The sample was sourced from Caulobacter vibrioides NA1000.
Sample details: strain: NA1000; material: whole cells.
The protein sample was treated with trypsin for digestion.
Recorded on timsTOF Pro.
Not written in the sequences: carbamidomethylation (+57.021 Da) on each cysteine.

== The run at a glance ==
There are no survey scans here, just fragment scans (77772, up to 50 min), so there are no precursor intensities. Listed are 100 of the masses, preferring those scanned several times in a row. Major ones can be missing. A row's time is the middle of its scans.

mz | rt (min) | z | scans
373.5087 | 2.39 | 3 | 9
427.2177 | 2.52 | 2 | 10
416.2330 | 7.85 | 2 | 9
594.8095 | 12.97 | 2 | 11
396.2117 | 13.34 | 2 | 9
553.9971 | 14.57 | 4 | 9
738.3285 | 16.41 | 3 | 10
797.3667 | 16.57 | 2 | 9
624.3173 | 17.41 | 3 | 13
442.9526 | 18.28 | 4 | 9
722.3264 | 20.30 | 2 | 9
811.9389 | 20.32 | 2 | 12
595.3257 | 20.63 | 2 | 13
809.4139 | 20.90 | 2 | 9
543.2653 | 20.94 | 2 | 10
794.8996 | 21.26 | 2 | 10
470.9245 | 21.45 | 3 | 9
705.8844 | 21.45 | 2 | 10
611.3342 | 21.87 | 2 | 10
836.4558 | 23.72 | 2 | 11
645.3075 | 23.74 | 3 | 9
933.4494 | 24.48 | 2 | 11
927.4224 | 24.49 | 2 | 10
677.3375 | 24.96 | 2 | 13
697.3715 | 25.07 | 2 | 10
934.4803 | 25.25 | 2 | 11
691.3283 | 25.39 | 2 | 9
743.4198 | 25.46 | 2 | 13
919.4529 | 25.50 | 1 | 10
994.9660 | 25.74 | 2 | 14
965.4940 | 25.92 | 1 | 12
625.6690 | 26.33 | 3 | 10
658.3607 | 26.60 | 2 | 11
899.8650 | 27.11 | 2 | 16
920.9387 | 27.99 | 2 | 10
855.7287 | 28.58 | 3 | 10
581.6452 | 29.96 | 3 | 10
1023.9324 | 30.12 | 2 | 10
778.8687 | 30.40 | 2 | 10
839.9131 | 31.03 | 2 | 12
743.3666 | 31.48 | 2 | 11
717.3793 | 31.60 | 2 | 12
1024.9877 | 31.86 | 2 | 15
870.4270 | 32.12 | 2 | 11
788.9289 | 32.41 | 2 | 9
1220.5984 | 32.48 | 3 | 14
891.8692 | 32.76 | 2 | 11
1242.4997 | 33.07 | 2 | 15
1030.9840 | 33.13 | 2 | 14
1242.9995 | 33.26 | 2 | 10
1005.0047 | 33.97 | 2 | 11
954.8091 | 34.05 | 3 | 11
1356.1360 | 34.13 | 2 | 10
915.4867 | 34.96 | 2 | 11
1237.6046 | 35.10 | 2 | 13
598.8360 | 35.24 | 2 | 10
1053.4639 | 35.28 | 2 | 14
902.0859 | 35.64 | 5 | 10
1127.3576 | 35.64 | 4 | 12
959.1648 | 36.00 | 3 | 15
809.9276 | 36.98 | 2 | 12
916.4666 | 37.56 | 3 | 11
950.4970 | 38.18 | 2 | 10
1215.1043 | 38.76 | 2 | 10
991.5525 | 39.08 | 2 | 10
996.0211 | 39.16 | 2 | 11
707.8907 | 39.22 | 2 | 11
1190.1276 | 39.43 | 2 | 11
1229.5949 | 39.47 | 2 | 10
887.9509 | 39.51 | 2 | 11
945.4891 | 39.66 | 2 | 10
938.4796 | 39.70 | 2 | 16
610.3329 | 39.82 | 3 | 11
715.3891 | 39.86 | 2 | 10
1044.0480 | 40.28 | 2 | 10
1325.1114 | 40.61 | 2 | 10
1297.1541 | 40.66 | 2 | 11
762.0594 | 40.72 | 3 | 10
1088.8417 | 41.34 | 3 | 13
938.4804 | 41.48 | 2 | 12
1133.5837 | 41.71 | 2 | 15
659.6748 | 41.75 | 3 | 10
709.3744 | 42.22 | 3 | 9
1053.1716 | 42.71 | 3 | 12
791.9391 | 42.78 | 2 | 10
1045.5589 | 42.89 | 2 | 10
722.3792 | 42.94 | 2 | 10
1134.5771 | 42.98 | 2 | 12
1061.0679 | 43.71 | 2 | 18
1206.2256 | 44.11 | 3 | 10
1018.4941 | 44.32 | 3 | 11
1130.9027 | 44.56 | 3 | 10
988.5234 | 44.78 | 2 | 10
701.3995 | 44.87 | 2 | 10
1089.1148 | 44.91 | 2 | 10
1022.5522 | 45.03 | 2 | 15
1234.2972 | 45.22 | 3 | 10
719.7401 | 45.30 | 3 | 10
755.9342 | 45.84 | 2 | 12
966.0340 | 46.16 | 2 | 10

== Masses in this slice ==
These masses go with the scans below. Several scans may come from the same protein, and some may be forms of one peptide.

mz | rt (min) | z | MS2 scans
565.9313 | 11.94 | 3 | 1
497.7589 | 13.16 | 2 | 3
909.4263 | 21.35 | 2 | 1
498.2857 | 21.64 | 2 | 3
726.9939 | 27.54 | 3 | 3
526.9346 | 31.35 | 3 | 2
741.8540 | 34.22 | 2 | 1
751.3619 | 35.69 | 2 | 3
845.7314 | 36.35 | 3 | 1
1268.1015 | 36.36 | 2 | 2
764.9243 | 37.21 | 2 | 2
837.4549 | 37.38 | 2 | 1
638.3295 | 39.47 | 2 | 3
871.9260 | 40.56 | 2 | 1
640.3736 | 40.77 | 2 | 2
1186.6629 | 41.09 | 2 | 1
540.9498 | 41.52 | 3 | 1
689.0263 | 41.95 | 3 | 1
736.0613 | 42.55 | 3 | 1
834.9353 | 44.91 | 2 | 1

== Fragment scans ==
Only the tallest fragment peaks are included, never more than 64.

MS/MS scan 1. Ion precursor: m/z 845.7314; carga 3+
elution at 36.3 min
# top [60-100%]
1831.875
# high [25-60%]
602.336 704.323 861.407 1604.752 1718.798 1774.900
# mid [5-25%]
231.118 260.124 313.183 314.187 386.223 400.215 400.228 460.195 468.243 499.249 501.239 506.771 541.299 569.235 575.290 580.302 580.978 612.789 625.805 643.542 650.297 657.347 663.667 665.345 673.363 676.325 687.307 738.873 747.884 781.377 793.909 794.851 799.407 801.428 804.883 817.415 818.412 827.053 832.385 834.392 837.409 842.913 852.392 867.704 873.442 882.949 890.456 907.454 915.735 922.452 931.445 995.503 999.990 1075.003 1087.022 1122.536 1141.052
Peak annotations: y5 602.34, y6 +A 673.36, y7 +Q 801.43, y10 +SFS 1122.54, y11++ +Q 625.81, y14 +PPC 1604.75, y16 +GG 1718.80, y17 +I 1831.88, b7 704.32, b8 +I 817.42, b10 +GG 931.45, y17-H2O++ 907.45, b8-H2O 799.41
Top candidate: EFSPSGVIGGPPCQSFSQANVNQK (probable, 90%)
Source protein: Cytosine-specific methyltransferase (CCNA_01085, A0A0H3C5I3)

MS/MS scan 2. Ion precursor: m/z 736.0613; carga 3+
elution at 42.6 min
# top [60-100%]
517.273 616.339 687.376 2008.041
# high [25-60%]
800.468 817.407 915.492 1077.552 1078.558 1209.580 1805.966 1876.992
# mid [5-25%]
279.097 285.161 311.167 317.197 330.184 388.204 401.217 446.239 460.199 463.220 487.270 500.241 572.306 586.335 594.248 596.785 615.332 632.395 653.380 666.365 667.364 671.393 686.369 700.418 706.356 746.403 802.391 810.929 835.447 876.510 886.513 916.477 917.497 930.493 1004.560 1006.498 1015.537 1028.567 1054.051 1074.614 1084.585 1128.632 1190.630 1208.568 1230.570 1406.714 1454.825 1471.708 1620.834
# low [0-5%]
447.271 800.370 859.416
Peak annotations: y3 +AAR 317.20, y4 +E 446.24, y5 +A 517.27, y6 +V 616.34, y7 +A 687.38, y8 +L 800.47, y9 +D 915.49, y10 +Y 1078.56, y15 1620.83, y15++ 810.93, y17 +GK 1805.97, y18 +A 1876.99, y19 +M 2008.04, y20++ +V 1054.05, b3 +VVM 330.18, b4 +A 401.22, b6 +GK 586.34, b10 1015.54, b11 +I 1128.63, b13 +YD 1406.71, y5-NH3 500.24, y18-NH3++ 930.49, b6-NH3++ 285.16, b7-NH3 666.37, internal-YD 279.10, internal-MAGK 388.20, internal-YDLA 463.22, internal-PFGQIY 706.36
Top candidate: VVMAGKPFGQIYDLAVAEAAR (secure, 99%)
Source protein: HAD superfamily sugar phosphatase (CCNA_00742, A0A0H3C7P2)

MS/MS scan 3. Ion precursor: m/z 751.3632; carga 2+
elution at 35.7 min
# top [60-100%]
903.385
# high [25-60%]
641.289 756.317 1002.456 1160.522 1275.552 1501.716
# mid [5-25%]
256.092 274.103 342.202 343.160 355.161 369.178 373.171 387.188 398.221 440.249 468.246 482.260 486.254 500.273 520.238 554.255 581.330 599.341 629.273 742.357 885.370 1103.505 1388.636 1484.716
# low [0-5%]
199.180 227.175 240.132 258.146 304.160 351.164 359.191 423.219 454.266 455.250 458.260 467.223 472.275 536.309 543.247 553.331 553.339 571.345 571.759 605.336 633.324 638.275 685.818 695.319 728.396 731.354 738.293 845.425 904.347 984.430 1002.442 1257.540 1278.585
Peak annotations: y2 +ER 304.16, y3 +Y 467.22, y4 +S 554.26, y5 +S 641.29, y6 +D 756.32, y7 +F 903.39, y8 +V 1002.46, y9 +T 1103.51, y10 +G 1160.52, y11 +D 1275.55, y11++ 638.28, y12 +I 1388.64, b2 +LI 227.18, b3 +D 342.20, b5 +GT 500.27, b6 +V 599.34, y7-H2O 885.37, y8-H2O 984.43, y9-H2O++ 543.25, y10-H2O++ 571.76, y11-H2O 1257.54, y11-H2O++ 629.27, y12-H2O++ 685.82, b5-H2O 482.26, b6-H2O 581.33, b7-H2O 728.40, a2 199.18, a5 472.28, a6 571.35, precursor-H2O++ 742.36, precursor 1501.72, internal-DGT-H2O 256.09, internal-GTV 258.15, internal-DGT 274.10, internal-DGTV 373.17, internal-IDGT 387.19
Top candidate: LIDGTVFDSSYER (secure, 99%)
Source protein: Peptidyl-prolyl cis-trans isomerase (CC_3636, Q9A2C9)

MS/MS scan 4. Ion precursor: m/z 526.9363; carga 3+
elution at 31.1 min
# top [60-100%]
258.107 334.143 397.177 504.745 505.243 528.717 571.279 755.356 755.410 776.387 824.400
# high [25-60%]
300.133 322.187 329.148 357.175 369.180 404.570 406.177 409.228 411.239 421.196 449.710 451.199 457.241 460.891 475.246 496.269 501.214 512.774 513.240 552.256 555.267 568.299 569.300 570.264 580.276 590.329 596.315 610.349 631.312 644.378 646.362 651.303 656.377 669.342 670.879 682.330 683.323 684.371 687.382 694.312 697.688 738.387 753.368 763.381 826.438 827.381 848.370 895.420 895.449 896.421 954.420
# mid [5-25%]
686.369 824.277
Peak annotations: y6 682.33, y7 +A 753.37, y8 +A 824.40, y9 +A 895.42, b4 457.24, b5 +N 571.28, b6 +L 684.37, b7 +A 755.41, b8 +A 826.44, b7-NH3 738.39, a6 656.38, y9 13C 896.42
Top candidate: KAQENLAAADAFMAK (probable, 90%)
Source protein: Peptidyl-prolyl cis-trans isomerase (CC_3636, Q9A2C9)

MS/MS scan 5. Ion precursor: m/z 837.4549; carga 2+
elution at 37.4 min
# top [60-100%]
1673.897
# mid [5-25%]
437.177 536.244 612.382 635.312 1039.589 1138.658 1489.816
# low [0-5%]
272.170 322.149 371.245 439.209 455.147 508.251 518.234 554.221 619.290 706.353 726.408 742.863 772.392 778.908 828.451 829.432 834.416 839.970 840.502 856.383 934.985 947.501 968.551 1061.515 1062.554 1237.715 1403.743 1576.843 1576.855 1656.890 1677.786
Peak annotations: y2 +PR 272.17, y3 +V 371.25, y6 +ALG 612.38, y8 +LD 840.50, y9 +Q 968.55, y10 +A 1039.59, y11 +V 1138.66, y12 +V 1237.72, y14 +HD 1489.82, y15 +S 1576.84, b3 +PSH 322.15, b4 +D 437.18, b5 +V 536.24, b6 +V 635.31, b7 +A 706.35, b8 +Q 834.42, b9 +L 947.50, b5-H2O 518.23, a5 508.25, precursor-H2O++ 828.45, precursor 1673.90
Top candidate: PSHDVVAQLDALGVPR (secure, 99%)
Source protein: HAD superfamily sugar phosphatase (CCNA_00742, A0A0H3C7P2)

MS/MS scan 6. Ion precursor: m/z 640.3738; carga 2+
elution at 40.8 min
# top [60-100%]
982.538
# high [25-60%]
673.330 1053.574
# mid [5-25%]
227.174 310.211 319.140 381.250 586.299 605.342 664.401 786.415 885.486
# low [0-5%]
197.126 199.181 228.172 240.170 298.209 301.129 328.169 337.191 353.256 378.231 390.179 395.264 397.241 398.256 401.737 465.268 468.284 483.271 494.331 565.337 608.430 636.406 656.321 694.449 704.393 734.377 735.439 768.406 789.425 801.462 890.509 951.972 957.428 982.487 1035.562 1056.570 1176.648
Peak annotations: no assignments
Top candidate: none found

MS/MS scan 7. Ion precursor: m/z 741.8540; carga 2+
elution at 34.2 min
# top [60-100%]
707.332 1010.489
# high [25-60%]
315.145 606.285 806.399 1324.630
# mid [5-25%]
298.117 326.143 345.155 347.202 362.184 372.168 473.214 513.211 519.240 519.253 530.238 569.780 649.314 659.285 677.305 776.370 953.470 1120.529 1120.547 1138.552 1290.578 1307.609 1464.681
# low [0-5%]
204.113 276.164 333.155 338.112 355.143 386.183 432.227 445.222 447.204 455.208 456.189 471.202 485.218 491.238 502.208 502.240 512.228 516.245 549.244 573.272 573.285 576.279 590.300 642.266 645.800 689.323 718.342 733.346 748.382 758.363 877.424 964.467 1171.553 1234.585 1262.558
Peak annotations: y2 +TR 276.16, y3 +A 347.20, y5 +GD 519.25, y6 +S 606.29, y7 +T 707.33, y8 +V 806.40, y9 +F 953.47, y10 +G 1010.49, y11 +Q 1138.55, y11++ 569.78, y12 +W 1324.63, b3 +SAW 345.16, b4 +Q 473.21, b5 +G 530.24, b6 +F 677.31, b7 +V 776.37, b8 +T 877.42, b9 +S 964.47, y7-H2O 689.32, y11-H2O 1120.55, y12-NH3 1307.61, b4-H2O 455.21, b4-NH3 456.19, b5-H2O 512.23, b5-NH3 513.21, b6-H2O 659.29, b7-H2O 758.36, b13-H2O 1290.58, a4 445.22, a5 502.24, a6 649.31, a7 748.38, precursor-NH3++ 733.35, internal-WQ 315.15, internal-QGF 333.16, internal-WQG 372.17, internal-AWQ 386.18, internal-QGFV 432.23
Top candidate: SAWQGFVTSGDATR (secure, 99%)
Source protein: HAD superfamily sugar phosphatase (CCNA_00742, A0A0H3C7P2)

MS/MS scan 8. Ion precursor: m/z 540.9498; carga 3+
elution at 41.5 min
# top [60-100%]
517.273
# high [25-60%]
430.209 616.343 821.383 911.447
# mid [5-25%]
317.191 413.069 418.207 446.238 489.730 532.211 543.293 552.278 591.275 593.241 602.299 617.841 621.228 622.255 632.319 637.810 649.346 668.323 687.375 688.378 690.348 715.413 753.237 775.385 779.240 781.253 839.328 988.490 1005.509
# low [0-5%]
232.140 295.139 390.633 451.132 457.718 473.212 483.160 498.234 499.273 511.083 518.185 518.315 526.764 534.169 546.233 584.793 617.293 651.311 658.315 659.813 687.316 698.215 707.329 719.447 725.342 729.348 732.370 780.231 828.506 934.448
Relative to scan 2, the neutral mass is about 585.33 Da lighter. Shared peaks include that scan's y3, y4, y5, y6 and y7. Shifted by that mass: scan 2's b10 to 430.21 (b4 here), b11 to 543.29 (b5 here), b13 to 821.38 (b7 here).
Peak annotations: y3 +AAR 317.19, y4 +E 446.24, y5 +A 517.27, y6 +V 616.34, y7 +A 687.38, b4 430.21, b5 +I 543.29, b7 +YD 821.38, b9 +LA 1005.51
Top candidate: PFGQIYDLAVAEAAR (secure, 99%)
Source protein: HAD superfamily sugar phosphatase (CCNA_00742, A0A0H3C7P2)

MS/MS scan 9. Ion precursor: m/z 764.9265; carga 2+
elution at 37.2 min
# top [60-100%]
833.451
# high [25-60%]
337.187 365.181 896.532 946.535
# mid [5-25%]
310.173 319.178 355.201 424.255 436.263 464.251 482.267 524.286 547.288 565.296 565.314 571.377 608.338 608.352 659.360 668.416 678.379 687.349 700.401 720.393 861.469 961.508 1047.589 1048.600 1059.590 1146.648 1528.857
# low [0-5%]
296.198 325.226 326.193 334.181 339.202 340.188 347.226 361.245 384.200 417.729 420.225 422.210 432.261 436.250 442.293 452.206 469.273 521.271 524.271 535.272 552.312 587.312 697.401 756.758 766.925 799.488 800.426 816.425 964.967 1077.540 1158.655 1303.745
Peak annotations: y2 +YK 310.17, y5 +GLQ 608.34, y7 +PQ 833.45, y8 +L 946.54, y9 +T 1047.59, y9++ 524.29, y10 +V 1146.65, y13++ +PGV 700.40, b5 482.27, y3-H2O 420.23, y7-NH3 816.43, y10-NH3++ 565.31, b4-H2O 365.18, b5-H2O 464.25, b6-H2O 565.30, b7-H2O 678.38, b10-NH3 961.51, internal-LPQ 339.20, internal-PQGLQY 687.35, y9 13C 1048.60
Top candidate: EPGVVTLPQGLQYK (secure, 99%)
Source protein: Peptidyl-prolyl cis-trans isomerase (CC_3636, Q9A2C9)
Further peaks fit a co-eluting peptide: ALGQVYPAAQALVAR, 2+, precursor 764.43. Ions: b5 469.27, b8 800.43, y9 896.53, y10 1059.59, y11 1158.66

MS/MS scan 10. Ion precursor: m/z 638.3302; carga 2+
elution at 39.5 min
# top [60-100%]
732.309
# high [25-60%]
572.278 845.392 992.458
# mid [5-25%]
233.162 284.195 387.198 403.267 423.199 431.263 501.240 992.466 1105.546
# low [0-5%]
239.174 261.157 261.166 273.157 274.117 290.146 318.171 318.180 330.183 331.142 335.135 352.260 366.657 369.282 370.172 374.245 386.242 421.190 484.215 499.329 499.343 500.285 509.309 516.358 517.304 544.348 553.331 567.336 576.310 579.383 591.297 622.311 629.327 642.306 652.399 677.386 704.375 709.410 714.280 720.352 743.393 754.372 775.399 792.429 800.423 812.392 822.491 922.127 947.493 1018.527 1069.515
Peak annotations: y2 +DR 290.15, y3 +P 387.20, y4 +N 501.24, y5 +A 572.28, y6 +C 732.31, y6++ 366.66, y7 +I 845.39, y7++ 423.20, y8 +F 992.46, y9 +L 1105.55, b3 +GLL 284.20, b4 +F 431.26, b5 +I 544.35, b6 +C 704.38, y3-NH3 370.17, y4-NH3 484.22, a4 403.27, precursor-H2O++ 629.33, internal-LF-CO 233.16, internal-LF 261.16, internal-LLF 374.25, internal-FIC 421.19
Top candidate: GLLFICANPDR (secure, 99%)
Source protein: HAD superfamily sugar phosphatase (CCNA_00742, A0A0H3C7P2)

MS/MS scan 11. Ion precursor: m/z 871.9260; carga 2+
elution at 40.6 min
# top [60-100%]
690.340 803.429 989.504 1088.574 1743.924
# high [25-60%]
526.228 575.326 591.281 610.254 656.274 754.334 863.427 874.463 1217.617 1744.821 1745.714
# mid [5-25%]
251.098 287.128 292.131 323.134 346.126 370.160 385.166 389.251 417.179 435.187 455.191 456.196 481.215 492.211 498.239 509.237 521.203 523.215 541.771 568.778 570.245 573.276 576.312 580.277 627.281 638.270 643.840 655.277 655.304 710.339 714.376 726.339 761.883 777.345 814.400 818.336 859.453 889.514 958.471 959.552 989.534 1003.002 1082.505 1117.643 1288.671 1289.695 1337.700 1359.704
Peak annotations: y3 +TLR 389.25, y5 +GE 575.33, y6 +D 690.34, y7 +I 803.43, y8 +W 989.50, y9 +V 1088.57, y10 +E 1217.62, y11 +A 1288.67, y12 +A 1359.70, y13++ +Y 761.88, b4 455.19, b5 +A 526.23, b6 +E 655.28, b7 +V 754.33, a5 498.24, a6 627.28, internal-GYA 292.13, internal-YAAE 435.19
Top candidate: YGYAAEVWIDGETLR (secure, 99%)
Source protein: Conserved hypothetical membrane protein (CCNA_03742, A0A0H3CCC7)

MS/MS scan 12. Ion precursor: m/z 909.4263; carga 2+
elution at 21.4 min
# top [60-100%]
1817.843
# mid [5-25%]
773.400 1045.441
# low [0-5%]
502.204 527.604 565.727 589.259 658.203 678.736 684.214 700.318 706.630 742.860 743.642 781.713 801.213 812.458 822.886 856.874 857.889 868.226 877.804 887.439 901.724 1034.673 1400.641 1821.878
Peak annotations: b12 1400.64, precursor 1817.84
Top candidate: AWGLLM[Oxidation]DPEQNEDRK (uncertain, 60%)
Source protein: UPF0056 inner membrane protein (CCNA_01734, A0A0H3C8P4), if the peptide is right

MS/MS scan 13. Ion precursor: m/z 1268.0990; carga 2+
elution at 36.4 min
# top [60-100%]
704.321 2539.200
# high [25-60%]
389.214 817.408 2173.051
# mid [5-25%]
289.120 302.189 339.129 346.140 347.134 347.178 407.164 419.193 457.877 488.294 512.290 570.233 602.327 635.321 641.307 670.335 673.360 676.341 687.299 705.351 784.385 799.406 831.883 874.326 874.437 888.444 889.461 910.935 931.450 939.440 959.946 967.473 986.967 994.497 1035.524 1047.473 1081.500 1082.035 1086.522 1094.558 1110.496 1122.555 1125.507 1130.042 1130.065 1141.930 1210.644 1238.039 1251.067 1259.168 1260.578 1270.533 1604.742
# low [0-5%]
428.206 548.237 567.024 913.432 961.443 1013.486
The same neutral mass as scan 1, in a different charge state and at about the same time. Recurring here: that scan's b7, b8, b10, y5, y6, y10 and y14.
Peak annotations: y3 +NQK 389.21, y5 +NV 602.33, y6 +A 673.36, y8 +SQ 888.44, y9 +F 1035.52, y10 +S 1122.56, y14 1604.74, y19++ 994.50, y21++ +PS 1086.52, y22++ +S 1130.04, b5 548.24, b7 +GV 704.32, b8 +I 817.41, b9 +G 874.44, b10 +G 931.45, y7-NH3 784.39, b3-H2O 346.14, b8-H2O 799.41, b10-H2O 913.43, internal-FSPS 419.19, internal-PPCQS 570.23
Top candidate: EFSPSGVIGGPPCQSFSQANVNQK (secure, 99%)
Source protein: Cytosine-specific methyltransferase (CCNA_01085, A0A0H3C5I3)

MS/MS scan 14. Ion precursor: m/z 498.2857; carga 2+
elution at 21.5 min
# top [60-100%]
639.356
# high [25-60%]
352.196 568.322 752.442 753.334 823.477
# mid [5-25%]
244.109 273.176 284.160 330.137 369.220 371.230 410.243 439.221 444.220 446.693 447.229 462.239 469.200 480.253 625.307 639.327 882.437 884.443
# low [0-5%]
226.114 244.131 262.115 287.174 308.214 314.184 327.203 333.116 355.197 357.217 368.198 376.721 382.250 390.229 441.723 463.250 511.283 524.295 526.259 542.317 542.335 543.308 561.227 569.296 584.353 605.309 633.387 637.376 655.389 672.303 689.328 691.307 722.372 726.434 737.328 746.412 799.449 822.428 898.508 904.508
Peak annotations: y3 +PRP 369.22, y5 +AQ 568.32, y6 +A 639.36, y7 +L 752.44, y7++ 376.72, y8 +A 823.48, b3 +TAA 244.13, b4 +L 357.22, y3-NH3 352.20, y4-NH3 480.25, b3-H2O 226.11, b5-H2O 410.24, internal-AALA 327.20
Top candidate: TAALAAQPRP (secure, 99%)
Source protein: Conserved hypothetical membrane protein (CCNA_03742, A0A0H3CCC7)

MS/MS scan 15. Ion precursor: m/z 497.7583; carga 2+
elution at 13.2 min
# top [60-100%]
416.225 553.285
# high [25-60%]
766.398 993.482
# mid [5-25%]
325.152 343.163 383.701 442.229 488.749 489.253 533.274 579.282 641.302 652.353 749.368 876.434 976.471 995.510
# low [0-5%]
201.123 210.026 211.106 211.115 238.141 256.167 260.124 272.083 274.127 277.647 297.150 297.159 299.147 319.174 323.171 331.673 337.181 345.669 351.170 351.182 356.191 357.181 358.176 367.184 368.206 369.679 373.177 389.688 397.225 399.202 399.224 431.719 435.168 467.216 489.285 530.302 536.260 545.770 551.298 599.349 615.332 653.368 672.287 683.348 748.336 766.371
Peak annotations: y3 +SGR 319.17, y4 +P 416.23, y5 +H 553.29, y6 +V 652.35, y7 +N 766.40, y7++ 383.70, b3 +EVN 343.16, b4 +V 442.23, b5 +H 579.28, y4-NH3 399.20, y5-NH3 536.26, y7-NH3 749.37, b2-H2O 211.11, b3-H2O 325.15, a2 201.12, a5 551.30, precursor-H2O++ 488.75
Top candidate: EVNVHPSGR (secure, 99%)
Source protein: Cytosine-specific methyltransferase (CCNA_01085, A0A0H3C5I3)

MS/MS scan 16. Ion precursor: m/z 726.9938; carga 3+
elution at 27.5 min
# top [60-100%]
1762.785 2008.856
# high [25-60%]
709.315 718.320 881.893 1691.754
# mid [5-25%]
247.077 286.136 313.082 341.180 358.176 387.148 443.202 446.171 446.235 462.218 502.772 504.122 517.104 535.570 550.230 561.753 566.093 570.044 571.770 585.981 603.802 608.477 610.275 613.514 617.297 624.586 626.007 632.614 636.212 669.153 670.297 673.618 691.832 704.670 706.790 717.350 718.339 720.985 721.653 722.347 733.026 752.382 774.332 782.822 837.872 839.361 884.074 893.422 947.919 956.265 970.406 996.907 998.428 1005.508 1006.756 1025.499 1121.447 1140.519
Peak annotations: y4 446.24, y9 1140.52, y12++ +GTH 718.32, y14 +QQ 1691.75, y15 +A 1762.79, y15++ 881.89, y17 +DM 2008.86, b3 +GID 286.14, y12-H2O++ 709.32, y14-NH3++ 837.87, precursor-H2O+++ 720.99, internal-DMAQ 446.17
Top candidate: GIDMAQQGTHPNHWCMAPK (probable, 90%)
Source protein: Cytosine-specific methyltransferase (CCNA_01085, A0A0H3C5I3)

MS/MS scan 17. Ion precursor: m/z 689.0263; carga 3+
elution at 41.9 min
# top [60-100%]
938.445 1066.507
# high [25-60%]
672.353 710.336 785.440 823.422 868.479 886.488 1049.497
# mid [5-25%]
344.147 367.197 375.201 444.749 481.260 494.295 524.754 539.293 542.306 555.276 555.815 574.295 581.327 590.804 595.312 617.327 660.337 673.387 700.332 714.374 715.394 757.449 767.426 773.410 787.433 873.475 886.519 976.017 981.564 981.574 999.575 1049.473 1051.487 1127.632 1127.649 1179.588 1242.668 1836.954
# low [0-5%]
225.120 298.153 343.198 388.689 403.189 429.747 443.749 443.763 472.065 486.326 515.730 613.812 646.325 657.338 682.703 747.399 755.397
Peak annotations: y3 +YGK 367.20, y5 +DL 595.31, y6 +D 710.34, y7 +I 823.42, y8 +D 938.45, y9 +Q 1066.51, y10 +I 1179.59, b3 +VKD 343.20, b6 +LSE 672.35, b7 +I 785.44, b8 +T 886.49, b8++ 443.75, b9 +I 999.58, b10 +Q 1127.63, b11 +D 1242.67, y9-NH3 1049.47, y9-H2O++ 524.75, b7-H2O 767.43, b8-H2O 868.48, b9-H2O 981.56, a7 757.45, internal-DID 344.15
Top candidate: VKDLSEITIQDIDDLYGK (secure, 99%)
Source protein: Cytosine-specific methyltransferase (CCNA_01085, A0A0H3C5I3)
Further peaks fit a co-eluting peptide: ILDLIQHDAGLSVAEIAER, 3+, precursor 688.38. Ions: y3 375.20, y5 617.33, y7 787.43, y17 1836.95

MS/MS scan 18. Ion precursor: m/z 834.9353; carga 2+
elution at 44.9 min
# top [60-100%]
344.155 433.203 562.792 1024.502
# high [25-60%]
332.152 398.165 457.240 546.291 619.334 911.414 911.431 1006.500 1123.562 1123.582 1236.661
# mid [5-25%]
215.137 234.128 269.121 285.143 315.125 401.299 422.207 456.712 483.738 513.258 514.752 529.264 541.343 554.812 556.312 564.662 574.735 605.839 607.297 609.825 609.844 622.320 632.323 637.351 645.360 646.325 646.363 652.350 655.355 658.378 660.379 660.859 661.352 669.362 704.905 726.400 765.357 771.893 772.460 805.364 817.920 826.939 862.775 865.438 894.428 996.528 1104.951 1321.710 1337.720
Peak annotations: y4 332.15, y5 +T 433.20, y6 +L 546.29, y7 +V 645.36, b8 911.43, b9 +I 1024.50, b10 +V 1123.58, b11 +L 1236.66, b12 +T 1337.72, b12++ 669.36, y6-NH3 529.26, b9-H2O 1006.50, b11-H2O++ 609.83, internal-TGGQ 344.16
Top candidate: EPTLHDAFIVLTGGQA (probable, 90%)
Source protein: ABC transporter ATP-binding protein (CCNA_03408, A0A0H3CC83)

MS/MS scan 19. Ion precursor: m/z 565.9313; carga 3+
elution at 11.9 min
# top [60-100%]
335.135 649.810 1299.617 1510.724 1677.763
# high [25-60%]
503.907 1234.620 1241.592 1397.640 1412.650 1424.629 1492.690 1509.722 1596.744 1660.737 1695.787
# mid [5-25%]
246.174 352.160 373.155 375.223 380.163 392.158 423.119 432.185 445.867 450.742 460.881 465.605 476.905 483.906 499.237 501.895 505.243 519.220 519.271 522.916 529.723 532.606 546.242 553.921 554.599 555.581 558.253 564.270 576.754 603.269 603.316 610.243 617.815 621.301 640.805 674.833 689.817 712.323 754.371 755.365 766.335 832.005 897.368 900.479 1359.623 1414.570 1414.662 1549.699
Peak annotations: y3 +EVK 375.22, y8 900.48, y8++ 450.74, y9++ +H 519.27, y11 +GM[Oxidation] 1241.59, y11++ 621.30, y12++ +G 649.81, y13 +N 1412.65, y14 +P 1509.72, y14++ 755.37, y14+++ 503.91, y15+++ +G 522.92, y12-CH4SO 1234.62, y12-CH4SO++ 617.82, y12-H2O++ 640.81, y14-NH3 1492.69, b15-H2O++ 766.34, internal-PNGGM[Oxidation]H 610.24
Top candidate: EGPNGGM[Oxidation]HPNKADEVK (secure, 99%)
Source protein: Peptidyl-prolyl cis-trans isomerase (CC_3636, Q9A2C9)

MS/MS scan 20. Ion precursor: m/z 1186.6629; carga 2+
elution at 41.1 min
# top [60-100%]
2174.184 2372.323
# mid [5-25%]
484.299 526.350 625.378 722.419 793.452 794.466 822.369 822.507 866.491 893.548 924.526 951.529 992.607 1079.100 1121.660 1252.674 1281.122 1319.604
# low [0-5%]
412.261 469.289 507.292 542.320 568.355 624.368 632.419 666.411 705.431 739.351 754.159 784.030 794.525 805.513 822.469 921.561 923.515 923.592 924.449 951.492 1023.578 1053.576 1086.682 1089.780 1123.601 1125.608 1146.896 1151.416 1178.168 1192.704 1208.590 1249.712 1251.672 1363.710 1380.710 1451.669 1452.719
Peak annotations: no assignments
Top candidate: no reliable match

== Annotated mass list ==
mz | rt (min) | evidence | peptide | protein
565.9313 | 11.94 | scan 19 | EGPNGGM[Oxidation]HPNKADEVK | Peptidyl-prolyl cis-trans isomerase (Q9A2C9)
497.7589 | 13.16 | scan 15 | EVNVHPSGR | Cytosine-specific methyltransferase (A0A0H3C5I3)
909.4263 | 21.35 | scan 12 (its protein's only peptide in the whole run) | AWGLLM[Oxidation]DPEQNEDRK (uncertain) | UPF0056 inner membrane protein (A0A0H3C8P4), if the peptide is right (rests on one peptide)
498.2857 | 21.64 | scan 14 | TAALAAQPRP | Conserved hypothetical membrane protein (A0A0H3CCC7)
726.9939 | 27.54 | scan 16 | GIDMAQQGTHPNHWCMAPK | Cytosine-specific methyltransferase (A0A0H3C5I3)
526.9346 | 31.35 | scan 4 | KAQENLAAADAFMAK | Peptidyl-prolyl cis-trans isomerase (Q9A2C9)
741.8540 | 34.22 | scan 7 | SAWQGFVTSGDATR | HAD superfamily sugar phosphatase (A0A0H3C7P2)
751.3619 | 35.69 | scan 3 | LIDGTVFDSSYER | Peptidyl-prolyl cis-trans isomerase (Q9A2C9)
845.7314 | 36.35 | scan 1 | EFSPSGVIGGPPCQSFSQANVNQK | Cytosine-specific methyltransferase (A0A0H3C5I3)
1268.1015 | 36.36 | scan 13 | EFSPSGVIGGPPCQSFSQANVNQK | Cytosine-specific methyltransferase (A0A0H3C5I3)
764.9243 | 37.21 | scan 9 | EPGVVTLPQGLQYK | Peptidyl-prolyl cis-trans isomerase (Q9A2C9)
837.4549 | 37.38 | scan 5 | PSHDVVAQLDALGVPR | HAD superfamily sugar phosphatase (A0A0H3C7P2)
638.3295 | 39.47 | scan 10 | GLLFICANPDR | HAD superfamily sugar phosphatase (A0A0H3C7P2)
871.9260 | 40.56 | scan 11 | YGYAAEVWIDGETLR | Conserved hypothetical membrane protein (A0A0H3CCC7)
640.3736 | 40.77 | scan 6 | no label | -
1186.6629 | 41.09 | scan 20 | no label | -
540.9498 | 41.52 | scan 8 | PFGQIYDLAVAEAAR | HAD superfamily sugar phosphatase (A0A0H3C7P2)
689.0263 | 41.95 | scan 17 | VKDLSEITIQDIDDLYGK | Cytosine-specific methyltransferase (A0A0H3C5I3)
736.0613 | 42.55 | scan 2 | VVMAGKPFGQIYDLAVAEAAR | HAD superfamily sugar phosphatase (A0A0H3C7P2)
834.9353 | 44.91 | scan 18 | EPTLHDAFIVLTGGQA | ABC transporter ATP-binding protein (A0A0H3CC83)

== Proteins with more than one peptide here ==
- Scans 1, 13, 15, 16 and 17: 4 peptides of Cytosine-specific methyltransferase (CCNA_01085, A0A0H3C5I3). These scans cover residues 50-91, 213-231 and 268-276 of its 335 residues.
- Scans 2, 5, 7, 8 and 10: 5 peptides of HAD superfamily sugar phosphatase (CCNA_00742, A0A0H3C7P2). These scans cover residues 59-88, 154-164 and 190-210 of its 286 residues.
- Scans 3, 4, 9 and 19: 4 peptides of Peptidyl-prolyl cis-trans isomerase (CC_3636, Q9A2C9). These scans cover residues 37-51, 55-68, 72-87 and 94-106 of its 177 residues.
- Scans 11 and 14: 2 peptides of Conserved hypothetical membrane protein (CCNA_03742, A0A0H3CCC7). These scans cover residues 115-129 and 135-144 of its 144 residues.